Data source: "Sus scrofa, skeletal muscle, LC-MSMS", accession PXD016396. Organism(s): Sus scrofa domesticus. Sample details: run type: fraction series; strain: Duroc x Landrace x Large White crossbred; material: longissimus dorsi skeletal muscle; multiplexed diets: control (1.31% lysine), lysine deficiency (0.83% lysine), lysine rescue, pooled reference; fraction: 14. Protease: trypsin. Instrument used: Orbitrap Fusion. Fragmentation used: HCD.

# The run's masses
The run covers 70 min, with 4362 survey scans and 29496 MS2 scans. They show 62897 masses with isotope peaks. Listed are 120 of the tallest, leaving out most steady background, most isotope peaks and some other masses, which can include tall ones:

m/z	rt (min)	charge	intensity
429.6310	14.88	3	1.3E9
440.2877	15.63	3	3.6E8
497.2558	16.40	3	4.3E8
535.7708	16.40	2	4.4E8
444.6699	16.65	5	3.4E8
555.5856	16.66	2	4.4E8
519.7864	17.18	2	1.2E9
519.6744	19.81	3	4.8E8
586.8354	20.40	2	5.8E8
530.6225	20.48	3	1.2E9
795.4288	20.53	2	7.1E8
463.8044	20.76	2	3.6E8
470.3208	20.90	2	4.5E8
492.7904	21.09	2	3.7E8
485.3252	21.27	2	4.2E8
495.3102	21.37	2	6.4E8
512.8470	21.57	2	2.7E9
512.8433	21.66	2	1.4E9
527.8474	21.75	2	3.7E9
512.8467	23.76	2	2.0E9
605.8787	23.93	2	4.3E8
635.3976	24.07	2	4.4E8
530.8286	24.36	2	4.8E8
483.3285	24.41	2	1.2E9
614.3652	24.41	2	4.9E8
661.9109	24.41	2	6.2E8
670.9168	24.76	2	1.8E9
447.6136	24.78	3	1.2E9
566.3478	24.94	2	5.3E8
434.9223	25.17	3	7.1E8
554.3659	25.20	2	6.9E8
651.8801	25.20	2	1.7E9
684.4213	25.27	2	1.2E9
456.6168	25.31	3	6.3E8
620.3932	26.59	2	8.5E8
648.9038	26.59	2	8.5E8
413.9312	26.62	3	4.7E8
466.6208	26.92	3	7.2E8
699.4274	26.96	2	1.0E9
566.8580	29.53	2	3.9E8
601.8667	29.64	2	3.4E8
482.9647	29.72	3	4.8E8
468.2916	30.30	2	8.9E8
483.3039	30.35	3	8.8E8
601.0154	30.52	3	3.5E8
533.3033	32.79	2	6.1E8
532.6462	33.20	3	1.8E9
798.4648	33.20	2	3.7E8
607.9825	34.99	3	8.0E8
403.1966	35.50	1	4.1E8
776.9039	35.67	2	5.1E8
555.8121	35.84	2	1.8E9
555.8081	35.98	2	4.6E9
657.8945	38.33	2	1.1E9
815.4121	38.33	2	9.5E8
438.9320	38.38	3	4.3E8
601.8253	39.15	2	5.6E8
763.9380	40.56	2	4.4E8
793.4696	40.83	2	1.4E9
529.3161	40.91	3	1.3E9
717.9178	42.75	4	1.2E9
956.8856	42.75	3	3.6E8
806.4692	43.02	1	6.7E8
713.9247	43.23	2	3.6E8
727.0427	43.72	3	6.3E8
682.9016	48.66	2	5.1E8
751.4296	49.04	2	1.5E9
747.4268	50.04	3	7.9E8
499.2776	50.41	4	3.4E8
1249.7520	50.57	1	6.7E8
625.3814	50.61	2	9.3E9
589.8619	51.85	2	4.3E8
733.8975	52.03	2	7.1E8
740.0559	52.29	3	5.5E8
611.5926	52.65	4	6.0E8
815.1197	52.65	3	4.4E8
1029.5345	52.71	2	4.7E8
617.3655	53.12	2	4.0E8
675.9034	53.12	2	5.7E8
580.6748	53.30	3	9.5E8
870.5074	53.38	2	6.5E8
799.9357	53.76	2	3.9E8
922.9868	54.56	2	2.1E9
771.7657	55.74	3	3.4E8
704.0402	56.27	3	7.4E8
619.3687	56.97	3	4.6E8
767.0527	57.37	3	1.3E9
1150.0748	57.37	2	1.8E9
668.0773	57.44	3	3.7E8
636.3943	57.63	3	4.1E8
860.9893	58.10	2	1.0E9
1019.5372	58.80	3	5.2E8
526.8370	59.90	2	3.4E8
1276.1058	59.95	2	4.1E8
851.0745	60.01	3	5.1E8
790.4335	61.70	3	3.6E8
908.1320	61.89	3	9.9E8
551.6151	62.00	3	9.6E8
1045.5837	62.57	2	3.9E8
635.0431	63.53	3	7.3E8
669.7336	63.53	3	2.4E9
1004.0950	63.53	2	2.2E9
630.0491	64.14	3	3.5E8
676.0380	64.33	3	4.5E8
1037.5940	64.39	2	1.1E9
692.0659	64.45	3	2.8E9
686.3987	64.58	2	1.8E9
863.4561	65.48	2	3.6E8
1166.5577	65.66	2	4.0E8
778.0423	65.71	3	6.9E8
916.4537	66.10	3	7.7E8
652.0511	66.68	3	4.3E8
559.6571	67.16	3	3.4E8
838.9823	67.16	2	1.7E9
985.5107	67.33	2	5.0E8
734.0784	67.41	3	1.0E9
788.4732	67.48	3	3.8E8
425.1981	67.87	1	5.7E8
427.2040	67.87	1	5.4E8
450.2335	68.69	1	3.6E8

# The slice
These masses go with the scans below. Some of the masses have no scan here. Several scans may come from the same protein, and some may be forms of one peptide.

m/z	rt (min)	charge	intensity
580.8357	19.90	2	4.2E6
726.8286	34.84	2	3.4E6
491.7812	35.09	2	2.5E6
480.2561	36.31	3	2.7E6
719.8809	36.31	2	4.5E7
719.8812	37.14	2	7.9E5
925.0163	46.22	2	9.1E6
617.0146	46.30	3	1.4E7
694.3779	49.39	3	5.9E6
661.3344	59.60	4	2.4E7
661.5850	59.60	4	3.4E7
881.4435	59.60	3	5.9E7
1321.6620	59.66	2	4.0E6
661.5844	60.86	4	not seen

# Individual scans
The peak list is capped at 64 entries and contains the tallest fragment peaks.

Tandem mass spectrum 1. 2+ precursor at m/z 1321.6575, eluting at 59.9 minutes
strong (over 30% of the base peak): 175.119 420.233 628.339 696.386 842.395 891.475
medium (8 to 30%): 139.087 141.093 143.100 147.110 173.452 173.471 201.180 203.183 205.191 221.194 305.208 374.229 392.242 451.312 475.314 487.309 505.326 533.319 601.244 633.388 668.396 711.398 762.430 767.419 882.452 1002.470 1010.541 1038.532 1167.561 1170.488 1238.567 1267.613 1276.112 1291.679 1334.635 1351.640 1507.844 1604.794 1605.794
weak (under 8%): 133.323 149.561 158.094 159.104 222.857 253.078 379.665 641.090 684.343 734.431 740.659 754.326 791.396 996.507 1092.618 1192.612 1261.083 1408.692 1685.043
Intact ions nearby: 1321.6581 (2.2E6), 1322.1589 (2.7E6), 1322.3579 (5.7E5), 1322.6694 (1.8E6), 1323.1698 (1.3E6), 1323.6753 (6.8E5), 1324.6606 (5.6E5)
Suggested sequence: [iTRAQ8plex]-SLQEEFPGVPSPLDAAVEC[Carbamidomethyl]HR, high
Source protein: Hemopexin (HPX, P50828)
Peak identities: 158.094 = y1-NH3 | 175.119 = y1 | 392.242 = b1 | 487.309 = b2-H2O | 505.326 = b2 | 601.244 = y4 | 633.388 = b3 | 734.431 = a4 | 754.326 = y6-NH3 | 762.430 = b4 | 842.395 = y7 | 891.475 = b5 | 1010.541 = a6 | 1038.532 = b6 | 1167.561 = y10 | 1192.612 = b8 | 1291.679 = b9 | 1334.635 = y12-NH3 | 1351.640 = y12 | 1604.794 = y15 | 1605.794 = y15 13C

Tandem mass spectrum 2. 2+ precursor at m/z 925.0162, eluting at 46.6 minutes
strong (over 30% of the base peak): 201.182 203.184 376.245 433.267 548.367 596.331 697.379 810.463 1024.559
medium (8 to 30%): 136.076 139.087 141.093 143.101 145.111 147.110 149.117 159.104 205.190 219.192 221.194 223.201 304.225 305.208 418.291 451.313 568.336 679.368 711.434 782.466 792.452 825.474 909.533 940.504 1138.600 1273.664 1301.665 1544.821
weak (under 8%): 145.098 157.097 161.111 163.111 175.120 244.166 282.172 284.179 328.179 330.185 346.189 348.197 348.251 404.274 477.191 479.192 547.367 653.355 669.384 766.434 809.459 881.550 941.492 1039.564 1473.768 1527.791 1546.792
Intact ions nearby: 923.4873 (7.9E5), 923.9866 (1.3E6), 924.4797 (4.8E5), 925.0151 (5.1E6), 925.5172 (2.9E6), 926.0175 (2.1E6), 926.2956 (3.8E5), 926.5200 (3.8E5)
Suggested sequence: [iTRAQ8plex]-AGYTLVDNYPK[iTRAQ8plex], high
Source protein: Hemopexin (HPX, P50828)
Peak identities: 136.076 = Y immonium | 348.251 = a1 | 376.245 = b1 | 433.267 = b2 | 451.313 = y1 | 548.367 = y2 | 568.336 = a3 | 596.331 = b3 | 669.384 = a4 | 679.368 = b4-H2O | 697.379 = b4 | 711.434 = y3 | 782.466 = a5 | 792.452 = b5-H2O | 810.463 = b5 | 825.474 = y4 | 909.533 = b6 | 940.504 = y5 | 1024.559 = b7 | 1039.564 = y6 | 1138.600 = b8 | 1273.664 = a9 | 1301.665 = b9 | 1473.768 = y10

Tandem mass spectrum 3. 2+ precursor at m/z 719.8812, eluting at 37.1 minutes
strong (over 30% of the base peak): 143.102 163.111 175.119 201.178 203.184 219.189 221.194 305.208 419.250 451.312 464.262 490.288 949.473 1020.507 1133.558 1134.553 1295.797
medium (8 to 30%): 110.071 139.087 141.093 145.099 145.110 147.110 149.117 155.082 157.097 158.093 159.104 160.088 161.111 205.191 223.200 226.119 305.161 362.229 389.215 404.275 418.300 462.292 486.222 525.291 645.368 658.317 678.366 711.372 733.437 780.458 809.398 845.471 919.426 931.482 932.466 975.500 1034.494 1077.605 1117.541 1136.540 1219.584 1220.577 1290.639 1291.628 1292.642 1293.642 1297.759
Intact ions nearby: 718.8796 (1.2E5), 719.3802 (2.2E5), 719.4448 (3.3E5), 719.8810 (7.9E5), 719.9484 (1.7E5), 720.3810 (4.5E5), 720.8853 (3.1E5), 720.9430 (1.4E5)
Suggested sequence: [iTRAQ8plex]-NAPSSVDAAFR, high
Source protein: Hemopexin (HPX, P50828)
Peak identities: 158.093 = y1-NH3 | 175.119 = y1 | 305.161 = y2-NH3 | 419.250 = b1 | 462.292 = a2 | 464.262 = y4 | 490.288 = b2 | 678.366 = y6 | 711.372 = precursor-NH3(2+) | 931.482 = y9-H2O | 949.473 = y9 | 975.500 = b7 | 1020.507 = y10
Likely interfering peptide: [iTRAQ8plex]-VAAAYPGDVDR (2+), giving 389.215 = y3 | 658.317 = y6 | 780.458 = b5 | 1034.494 = y10

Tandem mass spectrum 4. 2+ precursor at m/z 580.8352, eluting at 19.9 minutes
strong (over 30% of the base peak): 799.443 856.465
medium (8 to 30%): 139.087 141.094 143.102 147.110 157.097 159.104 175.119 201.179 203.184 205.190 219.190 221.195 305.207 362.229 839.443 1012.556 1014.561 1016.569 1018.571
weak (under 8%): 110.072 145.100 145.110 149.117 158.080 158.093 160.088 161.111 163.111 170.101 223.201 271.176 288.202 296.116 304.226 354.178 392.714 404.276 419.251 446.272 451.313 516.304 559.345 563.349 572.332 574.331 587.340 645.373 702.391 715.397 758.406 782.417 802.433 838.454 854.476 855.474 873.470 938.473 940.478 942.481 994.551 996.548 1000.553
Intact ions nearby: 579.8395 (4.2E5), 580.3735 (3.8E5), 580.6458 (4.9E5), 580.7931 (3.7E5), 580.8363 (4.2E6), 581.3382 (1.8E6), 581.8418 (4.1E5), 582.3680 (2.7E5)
Suggested sequence: [iTRAQ8plex]-GPAGQASLR, medium
Source protein: Dual oxidase 1 (DUOX1, Q8HZK3), if the peptide is right
Peak identities: 158.093 = y1-NH3 | 175.119 = y1 | 271.176 = y2-NH3 | 288.202 = y2 | 354.178 = internal PAGQ | 362.229 = b1 | 446.272 = y4 | 572.332 = precursor-NH3(2+) | 574.331 = y5 | 587.340 = b4 | 702.391 = y7 | 715.397 = b5 | 782.417 = y8-NH3 | 799.443 = y8 | 855.474 = b7-H2O | 873.470 = b7

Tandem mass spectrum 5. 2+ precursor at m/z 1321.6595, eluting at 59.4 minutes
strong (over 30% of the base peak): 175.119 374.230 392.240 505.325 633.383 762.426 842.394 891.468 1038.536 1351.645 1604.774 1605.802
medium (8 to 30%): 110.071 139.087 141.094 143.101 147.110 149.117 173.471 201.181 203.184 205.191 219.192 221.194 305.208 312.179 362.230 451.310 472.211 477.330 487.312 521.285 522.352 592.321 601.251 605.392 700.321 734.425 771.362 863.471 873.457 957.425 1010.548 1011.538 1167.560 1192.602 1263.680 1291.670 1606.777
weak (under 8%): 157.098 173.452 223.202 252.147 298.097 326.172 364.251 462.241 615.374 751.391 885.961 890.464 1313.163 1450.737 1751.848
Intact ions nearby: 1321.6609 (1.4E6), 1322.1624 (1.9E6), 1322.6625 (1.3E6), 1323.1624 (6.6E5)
The same precursor as scan 1 and at about the same time. Shared peaks include scan 1's b8, b9, y1, y4, y7, y10, y12 and y15.
Suggested sequence: [iTRAQ8plex]-SLQEEFPGVPSPLDAAVEC[Carbamidomethyl]HR, high
Source protein: Hemopexin (HPX, P50828)
Peak identities: 110.071 = H immonium | 157.098 = internal GV | 175.119 = y1 | 298.097 = internal C[Carbamidomethyl]H | 312.179 = y2 | 326.172 = internal PLD | 364.251 = a1 | 392.240 = b1 | 472.211 = y3 | 477.330 = a2 | 487.312 = b2-H2O | 505.325 = b2 | 601.251 = y4 | 605.392 = a3 | 615.374 = b3-H2O | 633.383 = b3 | 700.321 = y5 | 762.426 = b4 | 771.362 = y6 | 842.394 = y7 | 873.457 = b5-H2O | 891.468 = b5 | 957.425 = y8 | 1010.548 = a6 | 1038.536 = b6 | 1167.560 = y10 | 1192.602 = b8 | 1291.670 = b9 | 1313.163 = precursor-NH3(2+) | 1351.645 = y12 | 1450.737 = y13 | 1604.774 = y15 | 1751.848 = y16

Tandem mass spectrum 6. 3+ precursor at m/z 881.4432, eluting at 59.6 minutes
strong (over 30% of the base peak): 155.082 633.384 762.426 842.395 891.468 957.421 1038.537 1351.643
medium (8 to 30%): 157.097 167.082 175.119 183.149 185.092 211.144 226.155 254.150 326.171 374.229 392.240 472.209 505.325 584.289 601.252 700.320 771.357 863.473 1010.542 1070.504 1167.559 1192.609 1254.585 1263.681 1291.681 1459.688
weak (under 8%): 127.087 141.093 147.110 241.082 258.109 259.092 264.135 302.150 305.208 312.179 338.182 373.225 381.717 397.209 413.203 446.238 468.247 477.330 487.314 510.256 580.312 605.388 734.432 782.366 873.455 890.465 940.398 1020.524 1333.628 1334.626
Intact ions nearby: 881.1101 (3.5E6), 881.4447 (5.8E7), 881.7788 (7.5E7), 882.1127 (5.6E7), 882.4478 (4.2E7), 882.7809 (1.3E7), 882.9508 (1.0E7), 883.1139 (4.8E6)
Same neutral mass as scan 5, in a different charge state and at about the same time. Recurring here: that scan's y3, y4, y5, y6, y7, y8, y10 and y12.
Suggested sequence: [iTRAQ8plex]-SLQEEFPGVPSPLDAAVEC[Carbamidomethyl]HR, high
Source protein: Hemopexin (HPX, P50828)
Peak identities: 127.087 = internal PG-CO | 155.082 = internal PG | 157.097 = internal GV | 167.082 = internal PS-H2O | 175.119 = y1 | 183.149 = internal PL-CO | 185.092 = internal PS | 211.144 = internal PL | 241.082 = internal EE-H2O | 254.150 = internal PGV | 258.109 = internal QE | 259.092 = internal EE | 302.150 = internal FPG | 312.179 = y2 | 326.171 = internal PLD | 392.240 = b1 | 397.209 = internal PLDA | 413.203 = internal SPLD | 468.247 = internal PLDAA | 472.209 = y3 | 477.330 = a2 | 487.314 = b2-H2O | 505.325 = b2 | 510.256 = internal PSPLD | 584.289 = y10(2+) | 601.252 = y4 | 605.388 = a3 | 633.384 = b3 | 700.320 = y5 | 734.432 = a4 | 762.426 = b4 | 771.357 = y6 | 842.395 = y7 | 863.473 = a5 | 873.455 = b5-H2O | 891.468 = b5 | 940.398 = y8-NH3 | 957.421 = y8 | 1010.542 = a6 | 1020.524 = b6-H2O | 1038.537 = b6 | 1070.504 = y9 | 1167.559 = y10 | 1192.609 = b8 | 1254.585 = y11 | 1263.681 = a9 | 1291.681 = b9 | 1333.628 = y12-H2O | 1334.626 = y12-NH3 | 1351.643 = y12

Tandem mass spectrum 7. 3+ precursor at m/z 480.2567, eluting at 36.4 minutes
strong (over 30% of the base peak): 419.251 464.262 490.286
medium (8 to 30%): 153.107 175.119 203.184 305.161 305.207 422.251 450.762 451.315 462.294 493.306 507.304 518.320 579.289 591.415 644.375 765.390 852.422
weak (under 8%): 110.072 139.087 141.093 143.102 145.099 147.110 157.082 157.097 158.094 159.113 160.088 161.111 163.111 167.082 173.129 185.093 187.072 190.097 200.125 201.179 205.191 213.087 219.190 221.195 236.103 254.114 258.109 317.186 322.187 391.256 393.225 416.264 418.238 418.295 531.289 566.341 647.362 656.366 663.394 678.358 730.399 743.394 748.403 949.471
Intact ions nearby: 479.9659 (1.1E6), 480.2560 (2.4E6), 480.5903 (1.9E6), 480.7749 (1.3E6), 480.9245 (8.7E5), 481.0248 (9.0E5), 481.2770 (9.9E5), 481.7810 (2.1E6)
The same neutral mass as scan 3, at another charge. The peaks in common include scan 3's y1, y4, y6 and y9.
Suggested sequence: [iTRAQ8plex]-NAPSSVDAAFR, high
Source protein: Hemopexin (HPX, P50828)
Peak identities: 157.097 = internal PS-CO | 158.094 = y1-NH3 | 167.082 = internal PS-H2O | 175.119 = y1 | 185.093 = internal PS | 187.072 = internal DA | 258.109 = internal DAA | 305.161 = y2-NH3 | 322.187 = y2 | 393.225 = y3 | 462.294 = a2 | 464.262 = y4 | 579.289 = y5 | 656.366 = b4-H2O | 678.358 = y6 | 743.394 = b5-H2O | 765.390 = y7 | 852.422 = y8 | 949.471 = y9

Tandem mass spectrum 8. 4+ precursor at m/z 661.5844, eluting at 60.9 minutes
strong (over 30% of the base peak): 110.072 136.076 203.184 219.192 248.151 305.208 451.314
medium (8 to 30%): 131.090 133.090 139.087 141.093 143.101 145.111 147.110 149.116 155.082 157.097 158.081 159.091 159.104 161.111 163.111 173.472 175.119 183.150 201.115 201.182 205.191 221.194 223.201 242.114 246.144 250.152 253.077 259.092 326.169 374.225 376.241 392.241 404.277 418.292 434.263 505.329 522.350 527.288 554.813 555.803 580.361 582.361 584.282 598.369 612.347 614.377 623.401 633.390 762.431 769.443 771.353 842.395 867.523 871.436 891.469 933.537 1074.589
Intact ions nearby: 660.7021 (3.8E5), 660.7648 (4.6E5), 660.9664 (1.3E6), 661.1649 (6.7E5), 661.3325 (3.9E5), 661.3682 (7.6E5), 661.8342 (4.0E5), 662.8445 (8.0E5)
Suggested sequence: [iTRAQ8plex]-SLQEEFPGVPSPLDAAVEC[Carbamidomethyl]HR isolated at M+1, fairly high
Source protein: Hemopexin (HPX, P50828)
Peak identities: 110.072 = H immonium | 175.119 = y1 | 392.241 = b1 | 505.329 = b2 | 584.282 = y10(2+) | 633.390 = b3 | 762.431 = b4 | 771.353 = y6 | 842.395 = y7 | 891.469 = b5

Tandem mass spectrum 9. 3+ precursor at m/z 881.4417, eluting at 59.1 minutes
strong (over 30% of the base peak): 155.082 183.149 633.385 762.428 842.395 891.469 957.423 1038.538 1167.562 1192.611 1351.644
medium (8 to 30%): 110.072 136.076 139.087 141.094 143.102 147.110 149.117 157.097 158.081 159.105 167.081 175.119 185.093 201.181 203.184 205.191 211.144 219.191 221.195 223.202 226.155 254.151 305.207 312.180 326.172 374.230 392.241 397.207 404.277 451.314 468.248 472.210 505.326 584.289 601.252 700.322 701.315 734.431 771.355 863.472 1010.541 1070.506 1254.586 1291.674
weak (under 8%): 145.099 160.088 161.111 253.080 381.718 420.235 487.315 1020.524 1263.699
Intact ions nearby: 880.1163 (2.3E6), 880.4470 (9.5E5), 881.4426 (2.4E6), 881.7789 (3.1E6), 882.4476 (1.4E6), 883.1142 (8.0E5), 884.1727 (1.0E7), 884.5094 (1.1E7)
Same neutral mass as scan 5, in a different charge state and at about the same time. Shared peaks include scan 5's y3, y4, y5, y6, y7, y8, y10 and y12.
Suggested sequence: [iTRAQ8plex]-SLQEEFPGVPSPLDAAVEC[Carbamidomethyl]HR, high
Source protein: Hemopexin (HPX, P50828)
Peak identities: 110.072 = H immonium | 155.082 = internal PG | 157.097 = internal GV | 167.081 = internal PS-H2O | 175.119 = y1 | 183.149 = internal PL-CO | 185.093 = internal PS | 211.144 = internal PL | 254.151 = internal PGV | 312.180 = y2 | 326.172 = internal PLD | 392.241 = b1 | 397.207 = internal PLDA | 468.248 = internal PLDAA | 472.210 = y3 | 487.315 = b2-H2O | 505.326 = b2 | 584.289 = y10(2+) | 601.252 = y4 | 633.385 = b3 | 700.322 = y5 | 734.431 = a4 | 762.428 = b4 | 771.355 = y6 | 842.395 = y7 | 891.469 = b5 | 957.423 = y8 | 1010.541 = a6 | 1020.524 = b6-H2O | 1038.538 = b6 | 1070.506 = y9 | 1167.562 = y10 | 1192.611 = b8 | 1254.586 = y11 | 1291.674 = b9 | 1351.644 = y12

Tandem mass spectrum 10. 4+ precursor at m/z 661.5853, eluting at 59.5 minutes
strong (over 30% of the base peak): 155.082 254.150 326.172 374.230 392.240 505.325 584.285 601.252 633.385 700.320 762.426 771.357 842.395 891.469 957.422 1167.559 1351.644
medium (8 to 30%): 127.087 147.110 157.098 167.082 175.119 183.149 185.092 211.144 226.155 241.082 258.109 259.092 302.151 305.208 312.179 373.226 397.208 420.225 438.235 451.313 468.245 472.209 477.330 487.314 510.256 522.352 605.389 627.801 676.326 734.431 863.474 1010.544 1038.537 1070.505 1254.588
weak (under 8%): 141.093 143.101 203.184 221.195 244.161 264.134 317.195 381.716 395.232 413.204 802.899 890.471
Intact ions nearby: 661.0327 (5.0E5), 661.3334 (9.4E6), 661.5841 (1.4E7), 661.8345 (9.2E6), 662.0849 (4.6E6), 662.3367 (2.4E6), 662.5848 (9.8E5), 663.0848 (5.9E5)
Suggested sequence: [iTRAQ8plex]-SLQEEFPGVPSPLDAAVEC[Carbamidomethyl]HR isolated at M+1, high
Source protein: Hemopexin (HPX, P50828)
Peak identities: 127.087 = internal PG-CO | 155.082 = internal PG | 157.098 = internal GV | 167.082 = internal PS-H2O | 175.119 = y1 | 183.149 = internal PL-CO | 185.092 = internal PS | 211.144 = internal PL | 241.082 = internal EE-H2O | 254.150 = internal PGV | 258.109 = internal QE | 259.092 = internal EE | 302.151 = internal FPG | 312.179 = y2 | 326.172 = internal PLD | 392.240 = b1 | 395.232 = internal PSPL | 397.208 = internal PLDA | 413.204 = internal SPLD | 438.235 = internal PGVPS | 468.245 = internal PLDAA | 472.209 = y3 | 477.330 = a2 | 487.314 = b2-H2O | 505.325 = b2 | 510.256 = internal PSPLD | 584.285 = y10(2+) | 601.252 = y4 | 605.389 = a3 | 627.801 = y11(2+) | 633.385 = b3 | 676.326 = y12(2+) | 700.320 = y5 | 734.431 = a4 | 762.426 = b4 | 771.357 = y6 | 802.899 = y15(2+) | 842.395 = y7 | 863.474 = a5 | 891.469 = b5 | 957.422 = y8 | 1010.544 = a6 | 1038.537 = b6 | 1070.505 = y9 | 1167.559 = y10 | 1254.588 = y11 | 1351.644 = y12

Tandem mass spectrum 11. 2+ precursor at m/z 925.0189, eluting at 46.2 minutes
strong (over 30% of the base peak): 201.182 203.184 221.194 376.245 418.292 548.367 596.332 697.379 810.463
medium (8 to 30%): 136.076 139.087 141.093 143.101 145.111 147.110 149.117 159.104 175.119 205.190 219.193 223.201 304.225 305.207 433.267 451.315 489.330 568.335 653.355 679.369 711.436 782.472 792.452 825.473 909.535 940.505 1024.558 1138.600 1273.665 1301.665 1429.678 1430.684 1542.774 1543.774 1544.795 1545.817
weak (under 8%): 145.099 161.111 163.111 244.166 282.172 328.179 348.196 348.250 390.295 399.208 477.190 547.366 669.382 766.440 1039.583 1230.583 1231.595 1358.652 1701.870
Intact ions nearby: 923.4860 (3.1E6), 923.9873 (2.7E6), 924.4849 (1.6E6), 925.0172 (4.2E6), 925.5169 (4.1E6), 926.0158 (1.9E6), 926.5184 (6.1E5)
The same precursor as scan 2 and at about the same time. Recurring here: that scan's b8, b9, y1, y2, y3, y4, y5 and y6.
Suggested sequence: [iTRAQ8plex]-AGYTLVDNYPK[iTRAQ8plex], high
Source protein: Hemopexin (HPX, P50828)
Peak identities: 136.076 = Y immonium | 348.250 = a1 | 376.245 = b1 | 433.267 = b2 | 451.315 = y1 | 548.367 = y2 | 568.335 = a3 | 596.332 = b3 | 669.382 = a4 | 679.369 = b4-H2O | 697.379 = b4 | 711.436 = y3 | 782.472 = a5 | 792.452 = b5-H2O | 810.463 = b5 | 825.473 = y4 | 909.535 = b6 | 940.505 = y5 | 1024.558 = b7 | 1039.583 = y6 | 1138.600 = b8 | 1273.665 = a9 | 1301.665 = b9

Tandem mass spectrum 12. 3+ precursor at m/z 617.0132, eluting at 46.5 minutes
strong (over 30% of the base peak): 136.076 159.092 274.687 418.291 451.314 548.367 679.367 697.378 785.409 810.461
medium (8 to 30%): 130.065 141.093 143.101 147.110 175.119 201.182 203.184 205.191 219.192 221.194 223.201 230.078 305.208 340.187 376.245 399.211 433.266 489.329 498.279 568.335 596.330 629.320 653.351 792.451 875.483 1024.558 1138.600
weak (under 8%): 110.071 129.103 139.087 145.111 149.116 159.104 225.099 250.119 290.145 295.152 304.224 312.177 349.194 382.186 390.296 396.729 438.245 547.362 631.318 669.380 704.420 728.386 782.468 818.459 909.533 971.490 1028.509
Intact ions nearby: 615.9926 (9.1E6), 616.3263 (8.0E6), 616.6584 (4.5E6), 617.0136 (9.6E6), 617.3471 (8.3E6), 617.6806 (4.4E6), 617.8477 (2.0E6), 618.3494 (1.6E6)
Same neutral mass as scan 2, in a different charge state and at about the same time. Recurring here: scan 2's b3, b4, b5, b6, b7, b8, y1 and y2.
Suggested sequence: [iTRAQ8plex]-AGYTLVDNYPK[iTRAQ8plex], high
Source protein: Hemopexin (HPX, P50828)
Peak identities: 136.076 = Y immonium | 230.078 = internal DN | 274.687 = y2(2+) | 305.208 = cleaved tag | 376.245 = b1 | 433.266 = b2 | 451.314 = y1 | 548.367 = y2 | 568.335 = a3 | 596.330 = b3 | 669.380 = a4 | 679.367 = b4-H2O | 697.378 = b4 | 728.386 = y10-H2O(2+) | 782.468 = a5 | 792.451 = b5-H2O | 810.461 = b5 | 909.533 = b6 | 1024.558 = b7 | 1138.600 = b8

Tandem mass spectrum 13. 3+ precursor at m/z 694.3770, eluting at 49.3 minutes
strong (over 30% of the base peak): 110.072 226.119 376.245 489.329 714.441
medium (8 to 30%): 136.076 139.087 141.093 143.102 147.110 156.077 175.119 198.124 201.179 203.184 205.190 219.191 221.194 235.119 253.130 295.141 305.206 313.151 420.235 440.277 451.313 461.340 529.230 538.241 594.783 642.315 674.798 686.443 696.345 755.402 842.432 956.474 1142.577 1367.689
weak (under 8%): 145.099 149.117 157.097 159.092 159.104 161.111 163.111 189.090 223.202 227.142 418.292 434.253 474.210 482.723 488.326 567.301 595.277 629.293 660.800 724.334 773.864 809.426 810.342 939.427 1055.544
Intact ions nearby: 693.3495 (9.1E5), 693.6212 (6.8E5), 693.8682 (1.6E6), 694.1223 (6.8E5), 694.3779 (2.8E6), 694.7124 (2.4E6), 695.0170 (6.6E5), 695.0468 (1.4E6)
Suggested sequence: [iTRAQ8plex]-ALPQPQSVNSLLGC[Carbamidomethyl]HR, high
Source protein: Hemopexin (HPX, P50828)
Peak identities: 110.072 = H immonium | 175.119 = y1 | 198.124 = internal PQ-CO | 226.119 = internal PQ | 313.151 = y5-NH3(2+) | 461.340 = a2 | 529.230 = y4 | 642.315 = y5 | 714.441 = b4 | 755.402 = y6 | 842.432 = y7 | 956.474 = y8 | 1055.544 = y9 | 1142.577 = y10 | 1367.689 = y12

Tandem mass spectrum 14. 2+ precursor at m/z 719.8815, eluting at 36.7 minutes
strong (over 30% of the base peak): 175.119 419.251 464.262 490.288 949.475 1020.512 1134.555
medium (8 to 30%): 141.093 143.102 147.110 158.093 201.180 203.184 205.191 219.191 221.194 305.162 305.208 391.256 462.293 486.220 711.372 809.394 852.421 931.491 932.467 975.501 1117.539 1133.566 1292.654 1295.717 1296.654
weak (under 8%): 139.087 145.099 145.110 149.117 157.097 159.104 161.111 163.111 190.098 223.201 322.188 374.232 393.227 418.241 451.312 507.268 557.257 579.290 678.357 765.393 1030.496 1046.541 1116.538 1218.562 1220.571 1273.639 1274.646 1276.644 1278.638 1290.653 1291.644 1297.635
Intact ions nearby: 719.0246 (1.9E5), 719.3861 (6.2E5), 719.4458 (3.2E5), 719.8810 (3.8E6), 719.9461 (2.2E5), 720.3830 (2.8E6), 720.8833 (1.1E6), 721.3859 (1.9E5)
The same neutral mass as scan 7, in a different charge state and at about the same time. Recurring here: scan 7's y2, y3, y4, y5, y6, y7, y8 and y9.
Suggested sequence: [iTRAQ8plex]-NAPSSVDAAFR, high
Source protein: Hemopexin (HPX, P50828)
Peak identities: 158.093 = y1-NH3 | 175.119 = y1 | 305.162 = y2-NH3 | 322.188 = y2 | 393.227 = y3 | 419.251 = b1 | 462.293 = a2 | 464.262 = y4 | 486.220 = internal PSSVD | 490.288 = b2 | 557.257 = internal PSSVDA | 579.290 = y5 | 678.357 = y6 | 711.372 = precursor-NH3(2+) | 765.393 = y7 | 852.421 = y8 | 949.475 = y9 | 975.501 = b7 | 1020.512 = y10 | 1046.541 = b8

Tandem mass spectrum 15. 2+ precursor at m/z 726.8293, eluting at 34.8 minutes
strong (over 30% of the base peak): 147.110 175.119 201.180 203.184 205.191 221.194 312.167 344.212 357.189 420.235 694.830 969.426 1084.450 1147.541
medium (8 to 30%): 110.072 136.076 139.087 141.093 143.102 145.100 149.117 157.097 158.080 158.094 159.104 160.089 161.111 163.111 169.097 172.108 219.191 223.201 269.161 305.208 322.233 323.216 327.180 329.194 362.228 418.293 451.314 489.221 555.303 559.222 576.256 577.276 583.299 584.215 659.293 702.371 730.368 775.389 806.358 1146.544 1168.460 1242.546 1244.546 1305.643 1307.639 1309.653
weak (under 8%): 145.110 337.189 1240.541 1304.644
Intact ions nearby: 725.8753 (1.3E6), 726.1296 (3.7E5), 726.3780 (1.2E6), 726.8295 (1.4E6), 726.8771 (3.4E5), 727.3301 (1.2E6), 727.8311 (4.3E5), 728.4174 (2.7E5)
Suggested sequence: [iTRAQ8plex]-DYFM[Oxidation]SC[Carbamidomethyl]PGR, fairly high
Source protein: Hemopexin (HPX, P50828)
Peak identities: 136.076 = Y immonium | 158.094 = y1-NH3 | 175.119 = y1 | 312.167 = y3-NH3 | 329.194 = y3 | 420.235 = b1 | 489.221 = y4 | 555.303 = a2 | 559.222 = y5-NH3 | 576.256 = y5 | 583.299 = b2 | 659.293 = y6-CH4SO | 694.830 = precursor-CH4SO(2+) | 702.371 = a3 | 730.368 = b3 | 806.358 = y7-CH4SO | 969.426 = y8-CH4SO

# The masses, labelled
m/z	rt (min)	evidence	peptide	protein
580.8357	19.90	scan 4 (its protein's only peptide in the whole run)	[iTRAQ8plex]-GPAGQASLR (uncertain)	DUOX1, if the peptide is right (rests on one peptide)
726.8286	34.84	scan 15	[iTRAQ8plex]-DYFM[Oxidation]SC[Carbamidomethyl]PGR	HPX
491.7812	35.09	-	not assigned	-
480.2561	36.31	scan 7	[iTRAQ8plex]-NAPSSVDAAFR	HPX
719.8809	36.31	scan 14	[iTRAQ8plex]-NAPSSVDAAFR	HPX
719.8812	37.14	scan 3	[iTRAQ8plex]-NAPSSVDAAFR	HPX
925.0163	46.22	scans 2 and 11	[iTRAQ8plex]-AGYTLVDNYPK[iTRAQ8plex]	HPX
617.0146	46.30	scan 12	[iTRAQ8plex]-AGYTLVDNYPK[iTRAQ8plex]	HPX
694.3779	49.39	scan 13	[iTRAQ8plex]-ALPQPQSVNSLLGC[Carbamidomethyl]HR	HPX
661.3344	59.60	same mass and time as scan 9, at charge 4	[iTRAQ8plex]-SLQEEFPGVPSPLDAAVEC[Carbamidomethyl]HR	HPX
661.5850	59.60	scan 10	[iTRAQ8plex]-SLQEEFPGVPSPLDAAVEC[Carbamidomethyl]HR isolated at M+1	HPX
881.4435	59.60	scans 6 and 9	[iTRAQ8plex]-SLQEEFPGVPSPLDAAVEC[Carbamidomethyl]HR	HPX
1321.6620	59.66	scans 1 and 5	[iTRAQ8plex]-SLQEEFPGVPSPLDAAVEC[Carbamidomethyl]HR	HPX
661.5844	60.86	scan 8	[iTRAQ8plex]-SLQEEFPGVPSPLDAAVEC[Carbamidomethyl]HR isolated at M+1	HPX

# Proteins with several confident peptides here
- Scans 1, 2, 3, 5, 6, 7, 8, 9, 10, 11, 12, 13, 14 and 15: 5 peptides of Hemopexin (HPX, P50828). These scans cover residues 94-104, 132-152, 227-235, 326-336 and 440-455 of its 459 residues.